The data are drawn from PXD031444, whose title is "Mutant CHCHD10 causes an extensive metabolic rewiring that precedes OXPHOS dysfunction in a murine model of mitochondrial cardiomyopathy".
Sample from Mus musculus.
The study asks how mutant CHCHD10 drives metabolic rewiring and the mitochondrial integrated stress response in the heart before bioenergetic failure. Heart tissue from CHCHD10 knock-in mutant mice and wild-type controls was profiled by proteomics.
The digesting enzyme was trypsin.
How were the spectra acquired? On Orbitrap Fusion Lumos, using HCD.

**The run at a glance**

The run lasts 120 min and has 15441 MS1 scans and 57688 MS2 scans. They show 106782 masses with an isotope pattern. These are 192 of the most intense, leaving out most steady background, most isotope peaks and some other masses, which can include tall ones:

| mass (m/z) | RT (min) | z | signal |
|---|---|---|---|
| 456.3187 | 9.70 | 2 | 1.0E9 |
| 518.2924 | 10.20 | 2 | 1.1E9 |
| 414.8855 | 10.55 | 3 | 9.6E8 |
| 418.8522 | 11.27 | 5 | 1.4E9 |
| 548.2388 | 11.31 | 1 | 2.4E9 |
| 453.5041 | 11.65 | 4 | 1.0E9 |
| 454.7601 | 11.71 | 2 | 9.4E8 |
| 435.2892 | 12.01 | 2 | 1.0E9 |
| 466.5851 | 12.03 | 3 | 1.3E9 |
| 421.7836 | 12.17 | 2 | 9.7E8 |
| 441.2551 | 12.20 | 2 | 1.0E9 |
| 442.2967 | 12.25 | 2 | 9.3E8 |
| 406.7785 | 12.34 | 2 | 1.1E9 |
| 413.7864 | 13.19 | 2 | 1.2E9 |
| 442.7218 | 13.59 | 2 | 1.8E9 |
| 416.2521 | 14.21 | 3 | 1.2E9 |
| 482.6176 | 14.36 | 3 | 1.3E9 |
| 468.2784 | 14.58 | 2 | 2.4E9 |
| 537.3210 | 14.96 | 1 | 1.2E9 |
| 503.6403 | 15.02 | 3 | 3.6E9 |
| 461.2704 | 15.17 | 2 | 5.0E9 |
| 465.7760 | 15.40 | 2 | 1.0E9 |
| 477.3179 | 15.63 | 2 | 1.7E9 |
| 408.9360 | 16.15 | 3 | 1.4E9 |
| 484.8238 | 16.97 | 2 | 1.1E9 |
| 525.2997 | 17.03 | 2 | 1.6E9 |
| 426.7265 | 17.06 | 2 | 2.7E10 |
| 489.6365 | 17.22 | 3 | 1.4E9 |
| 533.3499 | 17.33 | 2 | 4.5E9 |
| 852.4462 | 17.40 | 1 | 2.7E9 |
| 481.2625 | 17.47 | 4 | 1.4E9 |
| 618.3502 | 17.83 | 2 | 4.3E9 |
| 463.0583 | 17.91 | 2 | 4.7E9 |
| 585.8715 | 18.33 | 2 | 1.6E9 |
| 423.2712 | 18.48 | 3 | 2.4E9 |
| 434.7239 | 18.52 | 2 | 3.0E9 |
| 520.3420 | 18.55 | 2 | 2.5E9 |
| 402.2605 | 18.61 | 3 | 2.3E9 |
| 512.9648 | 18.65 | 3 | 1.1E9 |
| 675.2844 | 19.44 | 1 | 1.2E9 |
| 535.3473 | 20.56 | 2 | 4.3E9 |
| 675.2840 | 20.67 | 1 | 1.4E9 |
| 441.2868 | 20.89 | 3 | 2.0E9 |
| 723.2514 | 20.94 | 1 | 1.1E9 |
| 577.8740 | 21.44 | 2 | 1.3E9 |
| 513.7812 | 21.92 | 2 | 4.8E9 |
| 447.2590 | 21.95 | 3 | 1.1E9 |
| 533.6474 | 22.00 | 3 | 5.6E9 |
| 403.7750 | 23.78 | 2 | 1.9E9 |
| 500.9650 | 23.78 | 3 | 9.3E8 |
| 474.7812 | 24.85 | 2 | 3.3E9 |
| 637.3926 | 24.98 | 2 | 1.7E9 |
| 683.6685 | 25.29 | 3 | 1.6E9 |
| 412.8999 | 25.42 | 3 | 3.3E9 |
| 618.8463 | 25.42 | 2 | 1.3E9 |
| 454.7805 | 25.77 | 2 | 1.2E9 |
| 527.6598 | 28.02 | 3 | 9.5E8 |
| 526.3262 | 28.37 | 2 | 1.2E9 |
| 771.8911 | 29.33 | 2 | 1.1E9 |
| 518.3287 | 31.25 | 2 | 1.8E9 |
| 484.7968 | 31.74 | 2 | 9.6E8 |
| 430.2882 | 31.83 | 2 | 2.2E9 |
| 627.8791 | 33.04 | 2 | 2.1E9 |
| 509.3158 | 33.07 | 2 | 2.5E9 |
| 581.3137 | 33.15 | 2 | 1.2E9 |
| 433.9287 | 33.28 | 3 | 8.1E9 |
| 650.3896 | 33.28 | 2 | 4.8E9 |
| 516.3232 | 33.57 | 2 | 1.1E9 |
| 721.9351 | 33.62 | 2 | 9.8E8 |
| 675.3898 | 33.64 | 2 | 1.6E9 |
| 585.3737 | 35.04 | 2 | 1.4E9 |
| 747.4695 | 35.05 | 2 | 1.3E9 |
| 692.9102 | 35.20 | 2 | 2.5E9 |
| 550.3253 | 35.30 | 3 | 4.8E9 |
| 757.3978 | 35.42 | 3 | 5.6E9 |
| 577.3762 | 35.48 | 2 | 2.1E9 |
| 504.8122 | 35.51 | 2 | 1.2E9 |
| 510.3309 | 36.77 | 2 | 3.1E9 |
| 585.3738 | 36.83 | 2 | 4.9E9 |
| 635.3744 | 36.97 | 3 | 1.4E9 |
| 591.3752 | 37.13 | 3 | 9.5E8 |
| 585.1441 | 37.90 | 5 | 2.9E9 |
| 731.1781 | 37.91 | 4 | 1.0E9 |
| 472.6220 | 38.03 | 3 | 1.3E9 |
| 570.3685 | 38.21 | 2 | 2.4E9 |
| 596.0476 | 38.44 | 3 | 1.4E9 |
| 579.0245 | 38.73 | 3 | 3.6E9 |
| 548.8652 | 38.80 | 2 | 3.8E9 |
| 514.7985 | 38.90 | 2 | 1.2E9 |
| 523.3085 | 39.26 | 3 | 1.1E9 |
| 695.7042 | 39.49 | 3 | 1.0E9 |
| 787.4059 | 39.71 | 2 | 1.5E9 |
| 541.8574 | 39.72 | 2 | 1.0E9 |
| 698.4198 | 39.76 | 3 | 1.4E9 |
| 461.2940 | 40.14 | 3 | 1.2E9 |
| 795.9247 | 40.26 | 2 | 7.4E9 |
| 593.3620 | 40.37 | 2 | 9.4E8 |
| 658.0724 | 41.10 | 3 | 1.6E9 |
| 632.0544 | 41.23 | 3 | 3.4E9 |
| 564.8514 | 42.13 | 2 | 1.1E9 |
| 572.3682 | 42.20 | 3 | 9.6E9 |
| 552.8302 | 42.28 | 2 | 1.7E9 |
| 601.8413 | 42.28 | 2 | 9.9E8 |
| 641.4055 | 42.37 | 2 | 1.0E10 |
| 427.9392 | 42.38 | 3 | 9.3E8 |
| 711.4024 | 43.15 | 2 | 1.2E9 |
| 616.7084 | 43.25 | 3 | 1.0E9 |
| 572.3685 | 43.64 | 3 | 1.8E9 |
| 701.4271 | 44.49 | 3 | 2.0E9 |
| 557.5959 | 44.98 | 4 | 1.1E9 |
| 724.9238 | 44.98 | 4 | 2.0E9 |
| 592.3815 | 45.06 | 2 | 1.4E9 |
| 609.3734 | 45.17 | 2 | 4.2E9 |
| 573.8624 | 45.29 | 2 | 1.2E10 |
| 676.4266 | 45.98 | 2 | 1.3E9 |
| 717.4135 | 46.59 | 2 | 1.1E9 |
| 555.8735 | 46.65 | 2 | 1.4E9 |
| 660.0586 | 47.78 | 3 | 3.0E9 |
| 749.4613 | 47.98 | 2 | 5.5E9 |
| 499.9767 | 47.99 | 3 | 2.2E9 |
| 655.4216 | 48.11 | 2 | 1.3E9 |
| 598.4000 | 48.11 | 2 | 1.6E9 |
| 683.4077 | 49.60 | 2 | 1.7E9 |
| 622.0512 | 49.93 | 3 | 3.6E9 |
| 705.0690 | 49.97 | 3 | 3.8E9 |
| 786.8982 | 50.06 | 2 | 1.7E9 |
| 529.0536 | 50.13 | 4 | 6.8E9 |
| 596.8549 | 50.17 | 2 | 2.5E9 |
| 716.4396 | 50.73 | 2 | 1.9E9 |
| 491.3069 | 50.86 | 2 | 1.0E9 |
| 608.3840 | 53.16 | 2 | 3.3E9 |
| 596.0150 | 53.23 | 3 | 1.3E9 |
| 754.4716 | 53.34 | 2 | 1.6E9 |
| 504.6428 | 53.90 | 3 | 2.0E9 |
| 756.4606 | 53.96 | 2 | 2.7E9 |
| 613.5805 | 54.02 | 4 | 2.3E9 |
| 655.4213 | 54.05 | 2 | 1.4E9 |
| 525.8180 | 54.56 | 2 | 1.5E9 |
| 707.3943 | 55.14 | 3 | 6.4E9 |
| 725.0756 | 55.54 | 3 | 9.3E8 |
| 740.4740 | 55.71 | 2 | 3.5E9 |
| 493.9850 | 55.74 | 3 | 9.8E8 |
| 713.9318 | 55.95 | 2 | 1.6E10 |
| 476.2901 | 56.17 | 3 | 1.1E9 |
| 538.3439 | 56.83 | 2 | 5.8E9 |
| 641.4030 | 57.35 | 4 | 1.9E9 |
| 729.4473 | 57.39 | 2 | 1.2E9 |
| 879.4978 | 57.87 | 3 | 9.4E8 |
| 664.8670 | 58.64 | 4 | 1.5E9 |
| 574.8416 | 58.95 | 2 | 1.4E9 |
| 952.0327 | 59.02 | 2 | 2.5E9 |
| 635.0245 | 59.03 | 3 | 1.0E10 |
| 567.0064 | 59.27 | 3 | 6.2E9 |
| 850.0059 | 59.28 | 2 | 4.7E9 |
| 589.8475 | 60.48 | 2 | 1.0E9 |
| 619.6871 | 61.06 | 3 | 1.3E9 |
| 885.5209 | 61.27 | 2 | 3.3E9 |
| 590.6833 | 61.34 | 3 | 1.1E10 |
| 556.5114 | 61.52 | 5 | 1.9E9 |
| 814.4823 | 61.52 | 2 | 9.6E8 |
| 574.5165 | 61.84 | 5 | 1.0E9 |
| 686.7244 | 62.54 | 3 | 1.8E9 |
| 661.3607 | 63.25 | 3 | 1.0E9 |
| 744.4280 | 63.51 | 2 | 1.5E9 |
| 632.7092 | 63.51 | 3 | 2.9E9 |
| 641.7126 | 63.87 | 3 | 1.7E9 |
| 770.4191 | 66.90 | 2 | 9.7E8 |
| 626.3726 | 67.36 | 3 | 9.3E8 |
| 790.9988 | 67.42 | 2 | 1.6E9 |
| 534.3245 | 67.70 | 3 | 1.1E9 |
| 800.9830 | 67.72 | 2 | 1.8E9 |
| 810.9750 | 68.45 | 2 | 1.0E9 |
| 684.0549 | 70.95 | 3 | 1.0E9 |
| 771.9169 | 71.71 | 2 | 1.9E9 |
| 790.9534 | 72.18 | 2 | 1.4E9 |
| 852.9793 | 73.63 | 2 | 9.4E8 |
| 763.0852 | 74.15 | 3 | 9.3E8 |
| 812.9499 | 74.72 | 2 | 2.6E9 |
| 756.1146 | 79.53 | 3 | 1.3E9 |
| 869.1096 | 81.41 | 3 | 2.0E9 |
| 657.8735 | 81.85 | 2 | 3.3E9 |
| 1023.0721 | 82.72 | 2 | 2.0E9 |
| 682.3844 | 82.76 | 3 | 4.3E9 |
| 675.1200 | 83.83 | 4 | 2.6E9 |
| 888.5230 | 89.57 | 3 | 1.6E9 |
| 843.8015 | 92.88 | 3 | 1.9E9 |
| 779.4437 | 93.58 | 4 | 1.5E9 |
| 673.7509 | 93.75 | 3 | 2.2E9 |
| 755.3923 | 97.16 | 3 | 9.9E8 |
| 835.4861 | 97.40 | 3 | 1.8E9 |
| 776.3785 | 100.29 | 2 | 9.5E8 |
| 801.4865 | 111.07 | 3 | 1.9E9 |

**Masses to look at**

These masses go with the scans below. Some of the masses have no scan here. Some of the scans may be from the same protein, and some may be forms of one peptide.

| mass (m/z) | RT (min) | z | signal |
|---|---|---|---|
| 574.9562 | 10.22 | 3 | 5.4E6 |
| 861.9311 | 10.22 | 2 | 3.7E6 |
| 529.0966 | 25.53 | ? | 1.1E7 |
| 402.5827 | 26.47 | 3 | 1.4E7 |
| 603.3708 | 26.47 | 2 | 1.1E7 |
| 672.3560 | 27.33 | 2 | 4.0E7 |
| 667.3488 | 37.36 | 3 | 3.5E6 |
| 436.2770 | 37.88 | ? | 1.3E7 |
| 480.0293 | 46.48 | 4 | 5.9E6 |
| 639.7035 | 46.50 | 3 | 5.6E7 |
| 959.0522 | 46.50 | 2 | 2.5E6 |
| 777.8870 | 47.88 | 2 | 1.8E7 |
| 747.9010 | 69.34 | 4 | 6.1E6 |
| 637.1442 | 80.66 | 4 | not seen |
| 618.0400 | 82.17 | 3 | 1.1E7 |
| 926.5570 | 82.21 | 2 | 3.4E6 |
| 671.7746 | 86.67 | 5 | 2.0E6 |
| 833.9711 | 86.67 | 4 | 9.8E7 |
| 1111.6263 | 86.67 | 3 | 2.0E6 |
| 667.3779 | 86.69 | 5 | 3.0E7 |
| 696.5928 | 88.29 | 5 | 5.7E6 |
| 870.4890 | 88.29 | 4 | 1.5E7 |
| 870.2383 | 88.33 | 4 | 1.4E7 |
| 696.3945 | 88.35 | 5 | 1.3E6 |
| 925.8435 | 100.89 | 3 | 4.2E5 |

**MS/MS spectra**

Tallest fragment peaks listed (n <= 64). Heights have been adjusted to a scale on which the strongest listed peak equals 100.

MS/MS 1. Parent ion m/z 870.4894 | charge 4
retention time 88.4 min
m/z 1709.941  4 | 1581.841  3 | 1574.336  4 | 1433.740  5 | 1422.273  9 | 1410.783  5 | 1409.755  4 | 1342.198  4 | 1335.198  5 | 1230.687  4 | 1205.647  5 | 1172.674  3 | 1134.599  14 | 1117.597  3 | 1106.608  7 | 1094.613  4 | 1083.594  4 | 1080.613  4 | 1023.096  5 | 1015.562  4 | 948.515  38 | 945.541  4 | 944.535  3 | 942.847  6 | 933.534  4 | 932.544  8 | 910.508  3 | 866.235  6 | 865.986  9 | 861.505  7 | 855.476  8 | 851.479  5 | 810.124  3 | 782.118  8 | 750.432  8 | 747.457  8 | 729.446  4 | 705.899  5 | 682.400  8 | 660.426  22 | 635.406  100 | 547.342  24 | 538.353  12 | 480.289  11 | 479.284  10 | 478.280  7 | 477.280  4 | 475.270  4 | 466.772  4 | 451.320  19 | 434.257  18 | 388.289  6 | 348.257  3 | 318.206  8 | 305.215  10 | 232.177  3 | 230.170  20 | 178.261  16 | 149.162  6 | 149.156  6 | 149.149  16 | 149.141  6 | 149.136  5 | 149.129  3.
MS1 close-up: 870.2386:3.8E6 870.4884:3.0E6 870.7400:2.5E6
Top hit: (+304.21)-ELISNASDALDK(+304.21)IRYESLTDPSK(+304.21) with an M+1 precursor (confident, 99%)
Fragment matches:
y1 451.32
y2 538.35
y3 635.41
y3 2+ 318.21
y4 750.43
y5 851.48
y12 2+ 1023.10
y12 3+ 682.40
y13 2+ 1080.61
y15 2+ 1172.67
y15 3+ 782.12
y20 2+ 1409.76
y22 3+ 1015.56
b1 434.26
b2 547.34
b3 660.43
b4 747.46
b5 861.51
b6 932.54
b8 1134.60
b9 1205.65
b11 1433.74
b12 2+ 933.53
b20 2+ 1422.27
b20 3+ 948.52
b4-H2O 729.45
a8 1106.61
precursor-NH3 4+ 865.99
tag ion 305.22
precursor-NH3 4+ 13C 866.24

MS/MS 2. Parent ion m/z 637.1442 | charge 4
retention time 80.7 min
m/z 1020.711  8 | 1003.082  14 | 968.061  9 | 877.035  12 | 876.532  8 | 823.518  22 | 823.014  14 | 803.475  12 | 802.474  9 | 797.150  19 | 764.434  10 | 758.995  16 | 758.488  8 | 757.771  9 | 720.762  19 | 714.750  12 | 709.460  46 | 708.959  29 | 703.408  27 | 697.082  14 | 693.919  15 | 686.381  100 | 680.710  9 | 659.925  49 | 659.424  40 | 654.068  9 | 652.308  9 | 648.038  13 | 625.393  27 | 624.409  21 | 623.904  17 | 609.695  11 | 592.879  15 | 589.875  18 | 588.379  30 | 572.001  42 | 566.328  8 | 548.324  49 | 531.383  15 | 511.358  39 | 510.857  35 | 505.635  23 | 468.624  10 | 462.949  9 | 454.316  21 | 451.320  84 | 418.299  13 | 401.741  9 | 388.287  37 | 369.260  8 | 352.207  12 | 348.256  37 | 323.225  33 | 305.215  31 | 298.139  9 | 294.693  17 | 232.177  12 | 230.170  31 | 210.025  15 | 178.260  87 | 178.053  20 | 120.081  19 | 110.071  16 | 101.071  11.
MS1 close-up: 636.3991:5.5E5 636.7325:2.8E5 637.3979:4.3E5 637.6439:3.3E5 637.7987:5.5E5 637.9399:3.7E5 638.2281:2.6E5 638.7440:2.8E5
Top hit: (+304.21)-K(+304.21)AVIPEAVVEVVDHK(+304.21) (confident, 99%)
Fragment matches:
y1 451.32
y2 588.38
y2 2+ 294.69
y3 703.41
y3 2+ 352.21
y4 802.47
y4 2+ 401.74
b1 2+ 369.26
b3 2+ 454.32
b4 1020.71
b4 2+ 510.86
b6 2+ 623.90
b7 2+ 659.42
b8 2+ 708.96
b9 2+ 758.49
b10 2+ 823.01
y3-NH3 686.38
int(PEA) 298.14
immonium H 110.07
tag ion 305.22
b4 2+ 13C 511.36
b6 2+ 13C 624.41
b7 2+ 13C 659.93
b8 2+ 13C 709.46
b10 2+ 13C 823.52

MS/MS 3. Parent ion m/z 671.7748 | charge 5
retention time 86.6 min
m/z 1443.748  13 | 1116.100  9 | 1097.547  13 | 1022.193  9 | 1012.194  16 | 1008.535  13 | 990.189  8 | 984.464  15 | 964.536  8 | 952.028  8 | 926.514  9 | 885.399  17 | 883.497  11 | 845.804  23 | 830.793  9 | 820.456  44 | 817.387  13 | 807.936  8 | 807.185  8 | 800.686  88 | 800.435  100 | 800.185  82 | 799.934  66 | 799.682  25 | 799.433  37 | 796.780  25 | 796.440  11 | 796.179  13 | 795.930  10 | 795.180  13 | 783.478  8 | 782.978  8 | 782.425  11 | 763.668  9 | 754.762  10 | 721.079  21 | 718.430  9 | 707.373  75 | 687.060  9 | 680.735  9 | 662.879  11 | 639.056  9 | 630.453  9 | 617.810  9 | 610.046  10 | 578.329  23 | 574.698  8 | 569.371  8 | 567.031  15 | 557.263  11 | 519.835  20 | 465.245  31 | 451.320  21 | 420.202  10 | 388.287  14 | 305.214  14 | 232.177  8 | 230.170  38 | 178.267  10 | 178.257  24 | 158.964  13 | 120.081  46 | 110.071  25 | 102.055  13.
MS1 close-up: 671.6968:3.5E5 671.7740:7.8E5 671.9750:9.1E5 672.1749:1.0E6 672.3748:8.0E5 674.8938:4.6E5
Top hit: (+304.21)-C(+57.02)LELFSELAEDK(+304.21)ENYK(+304.21)K(+304.21) + a sodium ion in place of a proton (+21.982 Da) (site open) (probable, 90%)
Fragment matches:
y1 451.32
y6 3+ 574.70
y9 3+ 687.06
y12 3+ 796.78
y13 3+ 845.80
y14 3+ 883.50
y15 3+ 926.51
b1 465.25
b2 578.33
b3 707.37
b4 820.46
immonium E 102.06
immonium F 120.08
tag ion 305.21

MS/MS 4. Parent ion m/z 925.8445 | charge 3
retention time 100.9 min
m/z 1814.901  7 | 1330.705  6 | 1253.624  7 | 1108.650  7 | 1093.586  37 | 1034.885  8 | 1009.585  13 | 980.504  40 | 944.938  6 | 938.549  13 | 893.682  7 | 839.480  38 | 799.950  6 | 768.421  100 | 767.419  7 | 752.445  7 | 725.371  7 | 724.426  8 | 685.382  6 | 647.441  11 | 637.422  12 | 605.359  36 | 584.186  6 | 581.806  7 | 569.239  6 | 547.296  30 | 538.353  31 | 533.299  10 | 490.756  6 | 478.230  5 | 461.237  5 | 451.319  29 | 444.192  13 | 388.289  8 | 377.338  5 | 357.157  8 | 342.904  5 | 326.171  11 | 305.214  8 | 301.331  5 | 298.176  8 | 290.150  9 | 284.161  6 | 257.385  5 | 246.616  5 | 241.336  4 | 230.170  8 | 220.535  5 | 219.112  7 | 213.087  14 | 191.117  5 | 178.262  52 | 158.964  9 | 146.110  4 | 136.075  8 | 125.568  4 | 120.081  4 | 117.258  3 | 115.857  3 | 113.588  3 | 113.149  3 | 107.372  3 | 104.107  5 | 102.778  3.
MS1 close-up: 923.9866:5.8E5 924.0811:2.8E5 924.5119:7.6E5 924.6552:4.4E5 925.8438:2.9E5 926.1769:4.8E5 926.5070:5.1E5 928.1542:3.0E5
Top hit: (+304.21)-GGSVYPDIC(+57.02)TISLVAVSDVSK(+304.21) (confident, 99%)
Fragment matches:
y1 451.32
y2 538.35
y3 637.42
y4 752.45
y5 839.48
y6 938.55
y7 1009.59
y8 1108.65
b4 605.36
b5 768.42
b7 980.50
b8 1093.59
b9 1253.62
int(PD) 213.09
int(PDI) 326.17
immonium Y 136.08
tag ion 305.21

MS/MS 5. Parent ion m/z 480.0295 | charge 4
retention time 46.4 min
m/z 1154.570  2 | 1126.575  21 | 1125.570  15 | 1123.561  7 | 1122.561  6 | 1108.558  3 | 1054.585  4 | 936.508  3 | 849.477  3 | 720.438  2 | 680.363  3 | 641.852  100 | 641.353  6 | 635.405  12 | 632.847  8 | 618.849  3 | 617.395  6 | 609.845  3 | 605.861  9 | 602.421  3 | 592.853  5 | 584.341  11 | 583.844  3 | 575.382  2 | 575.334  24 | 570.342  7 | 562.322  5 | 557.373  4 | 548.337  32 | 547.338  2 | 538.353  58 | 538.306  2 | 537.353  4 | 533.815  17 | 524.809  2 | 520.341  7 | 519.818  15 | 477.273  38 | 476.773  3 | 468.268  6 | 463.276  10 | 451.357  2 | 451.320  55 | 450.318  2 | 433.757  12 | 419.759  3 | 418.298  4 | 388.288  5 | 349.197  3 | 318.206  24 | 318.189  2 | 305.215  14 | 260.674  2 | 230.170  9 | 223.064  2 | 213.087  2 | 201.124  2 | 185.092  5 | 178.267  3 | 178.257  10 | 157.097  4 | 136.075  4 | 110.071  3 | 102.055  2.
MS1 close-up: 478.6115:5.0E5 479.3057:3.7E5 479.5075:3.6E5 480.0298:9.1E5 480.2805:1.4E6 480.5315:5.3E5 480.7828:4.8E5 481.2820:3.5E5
Top hit: (+304.21)-IRYESLTDPSK(+304.21) (confident, 99%)
Fragment matches:
y1 451.32
y2 538.35
y3 635.41
y3 2+ 318.21
b1 418.30
b4 2+ 433.76
b5 2+ 477.27
b6 2+ 533.82
b7 2+ 584.34
b8 2+ 641.85
y2-H2O 520.34
y2-H2O 2+ 260.67
y3-H2O 617.40
b2-NH3 557.37
b3-NH3 720.44
b4-NH3 849.48
b5-NH3 936.51
b5-H2O 2+ 468.27
b6-H2O 2+ 524.81
b7-H2O 2+ 575.33
b8-H2O 2+ 632.85
int(PS-CO) 157.10
int(PS) 185.09
int(SL) 201.12
int(DP) 213.09
immonium E 102.06
immonium Y 136.08
tag ion 305.22

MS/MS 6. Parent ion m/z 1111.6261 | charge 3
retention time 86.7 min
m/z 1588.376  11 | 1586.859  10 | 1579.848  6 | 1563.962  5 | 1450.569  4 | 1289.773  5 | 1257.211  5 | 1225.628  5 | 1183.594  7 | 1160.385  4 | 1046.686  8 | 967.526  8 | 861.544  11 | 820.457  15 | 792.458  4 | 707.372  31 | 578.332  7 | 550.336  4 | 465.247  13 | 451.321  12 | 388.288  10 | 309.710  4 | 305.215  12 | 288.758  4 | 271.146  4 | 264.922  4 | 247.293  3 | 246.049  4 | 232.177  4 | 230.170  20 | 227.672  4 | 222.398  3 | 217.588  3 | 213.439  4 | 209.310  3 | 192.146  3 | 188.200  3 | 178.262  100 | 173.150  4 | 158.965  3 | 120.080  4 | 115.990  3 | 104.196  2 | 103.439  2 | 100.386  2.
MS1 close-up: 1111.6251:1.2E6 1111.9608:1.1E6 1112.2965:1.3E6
Against scan 3, this peptide measures about 21.98 Da lighter. Recurring here: that scan's b1, b2, b3, b4 and y1.
Top hit: (+304.21)-C(+57.02)LELFSELAEDK(+304.21)ENYK(+304.21)K(+304.21) (confident, 99%)
Fragment matches:
y1 451.32
y3 1046.69
y5 1289.77
y6 2+ 861.54
y13 2+ 1257.21
b1 465.25
b2 578.33
b3 707.37
b4 820.46
b5 967.53
b7 1183.59
b15 2+ 1225.63
a2 550.34
a4 792.46
immonium F 120.08
tag ion 305.22

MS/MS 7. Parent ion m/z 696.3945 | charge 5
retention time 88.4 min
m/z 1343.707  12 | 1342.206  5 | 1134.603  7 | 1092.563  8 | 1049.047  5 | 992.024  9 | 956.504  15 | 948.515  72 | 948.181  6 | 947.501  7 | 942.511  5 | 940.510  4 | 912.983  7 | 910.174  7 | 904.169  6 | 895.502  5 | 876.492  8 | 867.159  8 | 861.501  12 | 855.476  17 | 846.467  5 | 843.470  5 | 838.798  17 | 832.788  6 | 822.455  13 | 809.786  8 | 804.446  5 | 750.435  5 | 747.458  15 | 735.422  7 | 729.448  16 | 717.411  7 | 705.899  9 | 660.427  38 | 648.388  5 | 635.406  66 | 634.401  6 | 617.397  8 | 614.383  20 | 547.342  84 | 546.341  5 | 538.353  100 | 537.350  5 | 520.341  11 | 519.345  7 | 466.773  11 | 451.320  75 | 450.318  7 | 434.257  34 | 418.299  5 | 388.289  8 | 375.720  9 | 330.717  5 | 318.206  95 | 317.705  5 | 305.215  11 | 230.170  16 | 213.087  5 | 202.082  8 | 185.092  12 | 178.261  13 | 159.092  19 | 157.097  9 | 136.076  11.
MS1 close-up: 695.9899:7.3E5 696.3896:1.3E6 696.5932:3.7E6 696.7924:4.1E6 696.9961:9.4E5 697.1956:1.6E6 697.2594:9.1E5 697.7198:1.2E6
Compared with scan 5, the neutral mass is about 1560.85 Da heavier. Shared peaks include that scan's y1, y2, y3 and y3 2+.
Top hit: (+304.21)-ELISNASDALDK(+304.21)IRYESLTDPSK(+304.21) (confident, 99%)
Fragment matches:
y1 451.32
y2 538.35
y3 635.41
y3 2+ 318.21
y4 750.44
y4 2+ 375.72
y9 1343.71
b1 434.26
b2 547.34
b3 660.43
b4 747.46
b5 861.50
b8 1134.60
b16 3+ 809.79
b17 3+ 838.80
b18 3+ 876.49
b19 3+ 910.17
b20 3+ 948.52
y2-H2O 520.34
y3-H2O 617.40
b4-H2O 729.45
a2 519.35
int(PS-CO) 157.10
int(PS) 185.09
int(SN) 202.08
int(DP) 213.09
immonium Y 136.08
tag ion 305.22

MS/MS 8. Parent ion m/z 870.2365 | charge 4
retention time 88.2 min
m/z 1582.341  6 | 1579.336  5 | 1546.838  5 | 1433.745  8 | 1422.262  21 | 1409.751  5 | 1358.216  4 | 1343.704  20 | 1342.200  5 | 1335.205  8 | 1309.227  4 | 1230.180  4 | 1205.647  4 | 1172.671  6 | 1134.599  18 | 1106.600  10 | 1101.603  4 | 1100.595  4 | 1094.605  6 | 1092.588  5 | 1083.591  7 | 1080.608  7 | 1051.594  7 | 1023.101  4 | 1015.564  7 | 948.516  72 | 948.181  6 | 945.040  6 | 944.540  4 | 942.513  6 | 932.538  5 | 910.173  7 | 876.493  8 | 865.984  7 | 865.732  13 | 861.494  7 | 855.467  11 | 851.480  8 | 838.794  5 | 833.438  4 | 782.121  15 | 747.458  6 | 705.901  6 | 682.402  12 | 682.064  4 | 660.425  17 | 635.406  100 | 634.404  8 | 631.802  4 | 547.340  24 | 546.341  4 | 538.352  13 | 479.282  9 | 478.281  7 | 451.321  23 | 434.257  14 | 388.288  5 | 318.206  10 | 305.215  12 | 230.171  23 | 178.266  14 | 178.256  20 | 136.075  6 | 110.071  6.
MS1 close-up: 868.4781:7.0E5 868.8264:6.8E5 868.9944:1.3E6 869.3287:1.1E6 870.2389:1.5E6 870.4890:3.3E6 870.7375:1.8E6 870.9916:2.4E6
The same neutral mass as scan 7, in a different charge state and at about the same time. Recurring here: that scan's b18 3+, b19 3+, b20 3+, y1, y2, y3, y3 2+ and y9.
Top hit: (+304.21)-ELISNASDALDK(+304.21)IRYESLTDPSK(+304.21) (confident, 99%)
Fragment matches:
y1 451.32
y2 538.35
y3 635.41
y3 2+ 318.21
y5 851.48
y7 1051.59
y9 1343.70
y12 2+ 1023.10
y12 3+ 682.40
y13 2+ 1080.61
y15 2+ 1172.67
y15 3+ 782.12
y16 2+ 1230.18
y18 2+ 1309.23
y20 2+ 1409.75
y22 3+ 1015.56
b1 434.26
b2 547.34
b3 660.43
b4 747.46
b5 861.49
b6 932.54
b8 1134.60
b11 1433.75
b17 3+ 838.79
b18 3+ 876.49
b19 3+ 910.17
b20 2+ 1422.26
b20 3+ 948.52
a8 1106.60
precursor-H2O 4+ 865.73
precursor-NH3 4+ 865.98
immonium Y 136.08
tag ion 305.22

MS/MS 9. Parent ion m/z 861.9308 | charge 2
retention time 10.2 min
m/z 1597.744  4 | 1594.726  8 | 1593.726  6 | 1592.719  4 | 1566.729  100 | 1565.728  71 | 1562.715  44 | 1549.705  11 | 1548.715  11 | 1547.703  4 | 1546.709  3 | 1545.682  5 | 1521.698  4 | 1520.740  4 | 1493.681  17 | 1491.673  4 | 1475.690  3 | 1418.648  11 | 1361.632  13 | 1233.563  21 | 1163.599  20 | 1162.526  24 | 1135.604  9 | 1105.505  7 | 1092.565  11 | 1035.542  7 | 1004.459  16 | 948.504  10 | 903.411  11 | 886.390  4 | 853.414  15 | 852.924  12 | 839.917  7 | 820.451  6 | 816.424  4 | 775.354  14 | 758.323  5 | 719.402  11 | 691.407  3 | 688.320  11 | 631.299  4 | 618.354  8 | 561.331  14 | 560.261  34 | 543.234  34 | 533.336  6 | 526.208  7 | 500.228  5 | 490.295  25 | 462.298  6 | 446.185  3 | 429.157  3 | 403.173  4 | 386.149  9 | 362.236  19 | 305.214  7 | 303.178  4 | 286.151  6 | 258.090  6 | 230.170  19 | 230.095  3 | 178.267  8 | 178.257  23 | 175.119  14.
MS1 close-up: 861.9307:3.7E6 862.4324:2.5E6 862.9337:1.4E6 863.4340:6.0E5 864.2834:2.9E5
Top hit: (+304.21)-GQAGTTQSGAPC(+57.02)QR (confident, 99%)
Fragment matches:
y1 175.12
y2 303.18
y4 560.26
y5 631.30
y6 688.32
y7 775.35
y8 903.41
y9 1004.46
y10 1105.51
y11 1162.53
y12 1233.56
y13 1361.63
b1 362.24
b2 490.30
b3 561.33
b4 618.35
b5 719.40
b6 820.45
b7 948.50
b8 1035.54
b9 1092.57
b10 1163.60
y2-NH3 286.15
y3-NH3 446.19
y4-NH3 543.23
y7-NH3 758.32
y8-NH3 886.39
a2 462.30
a3 533.34
a5 691.41
a10 1135.60
precursor-H2O 2+ 852.92
precursor-NH3 2+ 853.41
int(PC(+57.02)-CO) 230.10
int(PC(+57.02)) 258.09
int(PC(+57.02)Q) 386.15
tag ion 305.21

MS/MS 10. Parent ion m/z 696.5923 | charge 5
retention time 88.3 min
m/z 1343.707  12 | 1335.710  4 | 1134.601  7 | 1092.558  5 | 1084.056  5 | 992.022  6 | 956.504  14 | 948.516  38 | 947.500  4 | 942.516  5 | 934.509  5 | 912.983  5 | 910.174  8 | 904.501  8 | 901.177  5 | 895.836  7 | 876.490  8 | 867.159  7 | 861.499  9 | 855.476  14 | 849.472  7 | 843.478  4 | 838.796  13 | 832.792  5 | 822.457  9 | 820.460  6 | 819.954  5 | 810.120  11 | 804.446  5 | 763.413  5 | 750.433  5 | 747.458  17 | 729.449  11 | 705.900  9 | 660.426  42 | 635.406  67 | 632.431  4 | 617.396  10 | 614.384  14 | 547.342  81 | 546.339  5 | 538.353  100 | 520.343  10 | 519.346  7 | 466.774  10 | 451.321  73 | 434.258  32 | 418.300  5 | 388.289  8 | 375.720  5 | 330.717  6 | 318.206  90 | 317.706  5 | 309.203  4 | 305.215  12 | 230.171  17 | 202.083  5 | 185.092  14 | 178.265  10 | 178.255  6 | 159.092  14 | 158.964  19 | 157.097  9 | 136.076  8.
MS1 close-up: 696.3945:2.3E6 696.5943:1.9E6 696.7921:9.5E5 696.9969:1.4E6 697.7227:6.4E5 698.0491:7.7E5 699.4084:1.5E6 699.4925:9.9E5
Top hit: (+304.21)-ELISNASDALDK(+304.21)IRYESLTDPSK(+304.21) with an M+1 precursor (confident, 99%)
Fragment matches:
y1 451.32
y2 538.35
y3 635.41
y3 2+ 318.21
y4 750.43
y4 2+ 375.72
y9 1343.71
y16 3+ 820.46
y17 3+ 849.47
b1 434.26
b2 547.34
b3 660.43
b4 747.46
b5 861.50
b8 1134.60
b17 3+ 838.80
b18 3+ 876.49
b19 3+ 910.17
b20 3+ 948.52
y2-H2O 520.34
y3-H2O 617.40
y3-H2O 2+ 309.20
b4-H2O 729.45
a2 519.35
a3 632.43
int(PS-CO) 157.10
int(PS) 185.09
int(SN) 202.08
immonium Y 136.08
tag ion 305.22

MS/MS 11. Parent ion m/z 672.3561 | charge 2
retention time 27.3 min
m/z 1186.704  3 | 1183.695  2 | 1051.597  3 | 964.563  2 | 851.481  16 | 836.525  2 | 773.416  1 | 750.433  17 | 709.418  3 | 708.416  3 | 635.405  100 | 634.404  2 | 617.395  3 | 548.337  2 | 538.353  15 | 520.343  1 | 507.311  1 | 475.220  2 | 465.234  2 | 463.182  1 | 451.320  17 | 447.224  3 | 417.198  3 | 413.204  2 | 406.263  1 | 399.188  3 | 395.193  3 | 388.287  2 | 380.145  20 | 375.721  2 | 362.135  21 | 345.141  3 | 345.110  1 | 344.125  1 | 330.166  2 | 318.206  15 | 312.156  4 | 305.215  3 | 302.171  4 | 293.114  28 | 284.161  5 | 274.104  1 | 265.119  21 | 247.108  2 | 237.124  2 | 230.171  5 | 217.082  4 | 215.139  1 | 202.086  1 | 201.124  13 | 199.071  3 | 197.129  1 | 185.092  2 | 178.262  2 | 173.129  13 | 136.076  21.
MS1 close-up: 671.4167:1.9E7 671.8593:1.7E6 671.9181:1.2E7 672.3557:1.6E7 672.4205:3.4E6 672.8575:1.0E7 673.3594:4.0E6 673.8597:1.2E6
Relative to scan 5, this peptide measures about 573.39 Da lighter. Shared peaks include that scan's y1, y2 and y3.
Top hit: YESLTDPSK(+304.21) (confident, 99%)
Fragment matches:
y1 451.32
y2 538.35
y3 635.41
y4 750.43
y4 2+ 375.72
y5 851.48
y6 964.56
y7 1051.60
b2 293.11
b3 380.15
y2-H2O 520.34
y3-H2O 617.40
b3-H2O 362.14
b4-H2O 475.22
a2 265.12
int(SL-CO) 173.13
int(PS) 185.09
int(LT-H2O) 197.13
int(ES-H2O) 199.07
int(SL) 201.12
int(LT) 215.14
int(ES) 217.08
int(SLT-H2O) 284.16
int(SLT) 302.17
int(ESL-H2O) 312.16
int(ESL) 330.17
int(SLTD) 417.20
immonium Y 136.08
tag ion 305.22

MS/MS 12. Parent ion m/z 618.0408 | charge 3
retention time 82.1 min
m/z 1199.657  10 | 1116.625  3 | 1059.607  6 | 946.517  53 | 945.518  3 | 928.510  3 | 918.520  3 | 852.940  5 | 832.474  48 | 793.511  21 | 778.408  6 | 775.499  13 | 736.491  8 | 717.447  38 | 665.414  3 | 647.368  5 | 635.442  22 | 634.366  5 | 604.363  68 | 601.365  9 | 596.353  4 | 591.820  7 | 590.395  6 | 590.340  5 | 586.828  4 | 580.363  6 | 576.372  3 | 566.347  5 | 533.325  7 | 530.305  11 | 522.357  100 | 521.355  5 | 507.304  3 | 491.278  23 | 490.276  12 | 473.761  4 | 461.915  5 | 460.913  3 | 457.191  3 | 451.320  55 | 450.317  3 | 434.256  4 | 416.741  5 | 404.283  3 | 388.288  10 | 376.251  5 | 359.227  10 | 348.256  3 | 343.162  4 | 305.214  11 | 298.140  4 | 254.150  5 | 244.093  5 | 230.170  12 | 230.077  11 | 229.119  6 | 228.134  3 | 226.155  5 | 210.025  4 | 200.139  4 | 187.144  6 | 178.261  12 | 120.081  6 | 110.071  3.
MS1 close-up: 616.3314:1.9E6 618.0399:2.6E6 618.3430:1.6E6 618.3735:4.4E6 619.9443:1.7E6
Top hit: (+304.21)-ADLIN(+0.98)NLGTIAK(+304.21) (confident, 99%)
Fragment matches:
y1 451.32
y2 522.36
y3 635.44
y4 736.49
y5 793.51
b1 376.25
b2 491.28
b3 604.36
b4 717.45
b5 832.47
b6 946.52
b7 1059.61
b8 1116.63
y5-H2O 775.50
b6-H2O 928.51
b9-H2O 1199.66
a1 348.26
a3 576.37
a6 918.52
int(NL-CO) 200.14
int(NL) 228.13
int(DL) 229.12
int(N(+0.98)N) 230.08
int(IN(+0.98)N) 343.16
tag ion 305.21

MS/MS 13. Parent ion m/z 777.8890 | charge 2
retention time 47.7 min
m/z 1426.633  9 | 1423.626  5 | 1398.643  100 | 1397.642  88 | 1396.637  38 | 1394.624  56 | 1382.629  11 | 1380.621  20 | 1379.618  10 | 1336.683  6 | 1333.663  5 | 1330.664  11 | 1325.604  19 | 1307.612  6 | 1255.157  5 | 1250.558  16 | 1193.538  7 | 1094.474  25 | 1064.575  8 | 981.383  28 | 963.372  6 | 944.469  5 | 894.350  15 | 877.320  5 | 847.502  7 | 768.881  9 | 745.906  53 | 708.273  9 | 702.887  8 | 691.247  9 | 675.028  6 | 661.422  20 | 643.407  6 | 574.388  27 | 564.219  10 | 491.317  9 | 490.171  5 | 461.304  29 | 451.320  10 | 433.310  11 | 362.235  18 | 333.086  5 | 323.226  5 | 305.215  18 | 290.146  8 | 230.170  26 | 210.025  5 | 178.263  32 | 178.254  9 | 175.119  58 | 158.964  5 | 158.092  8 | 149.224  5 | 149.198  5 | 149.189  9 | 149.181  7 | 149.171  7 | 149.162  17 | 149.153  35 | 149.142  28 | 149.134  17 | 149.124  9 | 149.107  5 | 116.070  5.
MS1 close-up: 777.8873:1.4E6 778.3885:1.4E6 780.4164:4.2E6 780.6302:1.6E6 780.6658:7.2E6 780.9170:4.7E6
Top hit: (+304.21)-GVISWGSGC(+57.02)GDR (confident, 99%)
Fragment matches:
y1 175.12
y2 290.15
y5 564.22
y7 708.27
y8 894.35
y9 981.38
y10 1094.47
y11 1193.54
b1 362.24
b2 461.30
b3 574.39
b4 661.42
b5 847.50
y1-NH3 158.09
y4-NH3 490.17
y7-NH3 691.25
y8-NH3 877.32
y9-H2O 963.37
b4-H2O 643.41
a2 433.31
precursor-H2O 2+ 768.88
int(C(+57.02)GD) 333.09
tag ion 305.22

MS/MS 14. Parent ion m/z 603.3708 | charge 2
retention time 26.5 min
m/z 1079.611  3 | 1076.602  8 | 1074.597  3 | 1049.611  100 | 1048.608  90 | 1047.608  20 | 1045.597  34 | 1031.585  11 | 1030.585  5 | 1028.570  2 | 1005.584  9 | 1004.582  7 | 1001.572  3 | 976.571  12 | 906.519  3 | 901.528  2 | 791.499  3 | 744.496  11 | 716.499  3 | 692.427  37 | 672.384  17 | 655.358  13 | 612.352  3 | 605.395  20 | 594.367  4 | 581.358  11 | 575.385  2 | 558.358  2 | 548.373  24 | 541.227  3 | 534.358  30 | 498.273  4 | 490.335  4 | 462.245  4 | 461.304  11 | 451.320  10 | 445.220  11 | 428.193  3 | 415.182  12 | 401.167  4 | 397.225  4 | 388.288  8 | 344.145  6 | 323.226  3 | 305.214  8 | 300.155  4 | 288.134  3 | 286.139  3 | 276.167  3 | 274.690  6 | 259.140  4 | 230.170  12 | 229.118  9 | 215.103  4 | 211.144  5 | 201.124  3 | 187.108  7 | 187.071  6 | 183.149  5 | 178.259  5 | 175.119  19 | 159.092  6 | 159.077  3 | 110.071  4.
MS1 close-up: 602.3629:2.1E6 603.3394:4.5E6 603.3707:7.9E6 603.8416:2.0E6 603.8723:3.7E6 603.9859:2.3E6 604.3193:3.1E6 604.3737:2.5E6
Top hit: TK(+304.21)PIWTR (probable, 90%)
Fragment matches:
y1 175.12
y2 276.17
y3 462.25
y5 672.38
b2 534.36
b4 744.50
y2-NH3 259.14
y3-NH3 445.22
y5-NH3 655.36
a4 716.50
precursor-H2O 2+ 594.37
immonium W 159.09
tag ion 305.21

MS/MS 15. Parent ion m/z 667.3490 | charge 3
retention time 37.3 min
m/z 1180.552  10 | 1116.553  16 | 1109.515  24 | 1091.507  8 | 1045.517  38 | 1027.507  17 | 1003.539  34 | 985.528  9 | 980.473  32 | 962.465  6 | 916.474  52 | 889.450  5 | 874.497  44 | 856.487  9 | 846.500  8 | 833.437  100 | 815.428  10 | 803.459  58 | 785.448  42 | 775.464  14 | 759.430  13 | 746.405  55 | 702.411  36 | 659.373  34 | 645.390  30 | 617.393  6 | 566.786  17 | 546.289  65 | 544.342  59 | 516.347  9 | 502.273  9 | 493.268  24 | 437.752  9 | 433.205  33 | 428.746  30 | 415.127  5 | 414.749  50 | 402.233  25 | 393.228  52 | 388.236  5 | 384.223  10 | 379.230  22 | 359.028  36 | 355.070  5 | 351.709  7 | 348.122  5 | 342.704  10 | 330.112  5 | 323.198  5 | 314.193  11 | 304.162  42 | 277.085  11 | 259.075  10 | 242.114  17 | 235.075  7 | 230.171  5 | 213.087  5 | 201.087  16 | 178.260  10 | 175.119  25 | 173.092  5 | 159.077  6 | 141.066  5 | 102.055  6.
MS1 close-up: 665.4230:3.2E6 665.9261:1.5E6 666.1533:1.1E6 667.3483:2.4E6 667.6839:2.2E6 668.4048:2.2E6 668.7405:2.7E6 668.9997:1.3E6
Top hit: unassigned

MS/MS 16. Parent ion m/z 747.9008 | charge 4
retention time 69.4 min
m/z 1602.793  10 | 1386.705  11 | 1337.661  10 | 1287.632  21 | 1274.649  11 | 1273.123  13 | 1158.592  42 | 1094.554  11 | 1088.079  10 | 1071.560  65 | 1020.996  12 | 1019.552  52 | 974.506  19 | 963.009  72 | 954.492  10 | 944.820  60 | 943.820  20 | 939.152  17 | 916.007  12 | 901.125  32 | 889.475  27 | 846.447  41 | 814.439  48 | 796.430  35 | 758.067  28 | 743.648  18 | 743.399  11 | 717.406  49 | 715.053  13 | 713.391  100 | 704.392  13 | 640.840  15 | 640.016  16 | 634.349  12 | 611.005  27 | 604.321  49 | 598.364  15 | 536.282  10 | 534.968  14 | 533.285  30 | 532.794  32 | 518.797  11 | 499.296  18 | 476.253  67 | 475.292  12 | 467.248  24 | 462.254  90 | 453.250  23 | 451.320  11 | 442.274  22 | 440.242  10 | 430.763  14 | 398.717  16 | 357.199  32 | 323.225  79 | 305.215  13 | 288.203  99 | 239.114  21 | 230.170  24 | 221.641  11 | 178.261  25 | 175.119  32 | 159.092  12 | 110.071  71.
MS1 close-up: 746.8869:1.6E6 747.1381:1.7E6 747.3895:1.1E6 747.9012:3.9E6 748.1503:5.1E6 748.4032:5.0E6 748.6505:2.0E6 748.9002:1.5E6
Top hit: unidentified

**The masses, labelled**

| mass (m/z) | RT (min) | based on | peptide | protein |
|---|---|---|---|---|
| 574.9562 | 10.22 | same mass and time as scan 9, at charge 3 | (+304.21)-GQAGTTQSGAPC(+57.02)QR | F12 |
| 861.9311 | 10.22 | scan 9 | (+304.21)-GQAGTTQSGAPC(+57.02)QR | F12 |
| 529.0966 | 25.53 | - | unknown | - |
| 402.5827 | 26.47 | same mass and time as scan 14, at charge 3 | TK(+304.21)PIWTR | Hsp90ab1 (or a close relative) |
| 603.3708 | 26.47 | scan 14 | TK(+304.21)PIWTR | Hsp90ab1 (or a close relative) |
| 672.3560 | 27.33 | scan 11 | YESLTDPSK(+304.21) | Hsp90ab1 (or a close relative) |
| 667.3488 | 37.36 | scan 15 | unknown | - |
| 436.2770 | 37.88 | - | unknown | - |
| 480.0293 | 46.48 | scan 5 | (+304.21)-IRYESLTDPSK(+304.21) | Hsp90ab1 (or a close relative) |
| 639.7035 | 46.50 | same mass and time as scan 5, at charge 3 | (+304.21)-IRYESLTDPSK(+304.21) | Hsp90ab1 (or a close relative) |
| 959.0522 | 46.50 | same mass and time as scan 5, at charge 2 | (+304.21)-IRYESLTDPSK(+304.21) | Hsp90ab1 (or a close relative) |
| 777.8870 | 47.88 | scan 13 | (+304.21)-GVISWGSGC(+57.02)GDR | F12 |
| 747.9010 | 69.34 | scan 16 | unknown | - |
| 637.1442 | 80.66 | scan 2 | (+304.21)-K(+304.21)AVIPEAVVEVVDHK(+304.21) | Prmt3 |
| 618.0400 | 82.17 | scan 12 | (+304.21)-ADLIN(+0.98)NLGTIAK(+304.21) | Hsp90ab1 (or a close relative) |
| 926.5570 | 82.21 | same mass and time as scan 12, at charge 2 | (+304.21)-ADLIN(+0.98)NLGTIAK(+304.21) | Hsp90ab1 (or a close relative) |
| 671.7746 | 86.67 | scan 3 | (+304.21)-C(+57.02)LELFSELAEDK(+304.21)ENYK(+304.21)K(+304.21) with a sodium ion in place of a proton (+21.982 Da) (unlocalised) | Hsp90ab1 |
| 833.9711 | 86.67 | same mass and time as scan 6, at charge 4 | (+304.21)-C(+57.02)LELFSELAEDK(+304.21)ENYK(+304.21)K(+304.21) | Hsp90ab1 |
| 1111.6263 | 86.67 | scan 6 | (+304.21)-C(+57.02)LELFSELAEDK(+304.21)ENYK(+304.21)K(+304.21) | Hsp90ab1 |
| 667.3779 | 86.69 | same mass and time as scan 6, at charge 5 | (+304.21)-C(+57.02)LELFSELAEDK(+304.21)ENYK(+304.21)K(+304.21) | Hsp90ab1 |
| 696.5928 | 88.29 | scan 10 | (+304.21)-ELISNASDALDK(+304.21)IRYESLTDPSK(+304.21) with an M+1 precursor | Hsp90ab1 |
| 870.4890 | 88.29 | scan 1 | (+304.21)-ELISNASDALDK(+304.21)IRYESLTDPSK(+304.21) with an M+1 precursor | Hsp90ab1 |
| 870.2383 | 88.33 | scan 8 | (+304.21)-ELISNASDALDK(+304.21)IRYESLTDPSK(+304.21) | Hsp90ab1 |
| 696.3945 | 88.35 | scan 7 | (+304.21)-ELISNASDALDK(+304.21)IRYESLTDPSK(+304.21) | Hsp90ab1 |
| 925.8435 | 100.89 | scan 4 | (+304.21)-GGSVYPDIC(+57.02)TISLVAVSDVSK(+304.21) | Prmt3 |

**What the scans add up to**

- Scans 1, 3, 5, 6, 7, 8, 10, 11, 12 and 14: 6 peptides of Heat shock protein HSP 90-beta (Hsp90ab1, P11499). These scans cover residues 42-64, 96-107, 285-291 and 412-428 of its 724 residues. 4 of the peptides could also come from a close relative.
- Scans 2 and 4: 2 peptides of Protein arginine N-methyltransferase 3 (Prmt3, Q922H1). These scans cover residues 352-372 and 393-407 of its 528 residues.
- Scans 9 and 13: 2 peptides of Coagulation factor XII (F12, Q80YC5). These scans cover residues 227-240 and 564-575 of its 597 residues.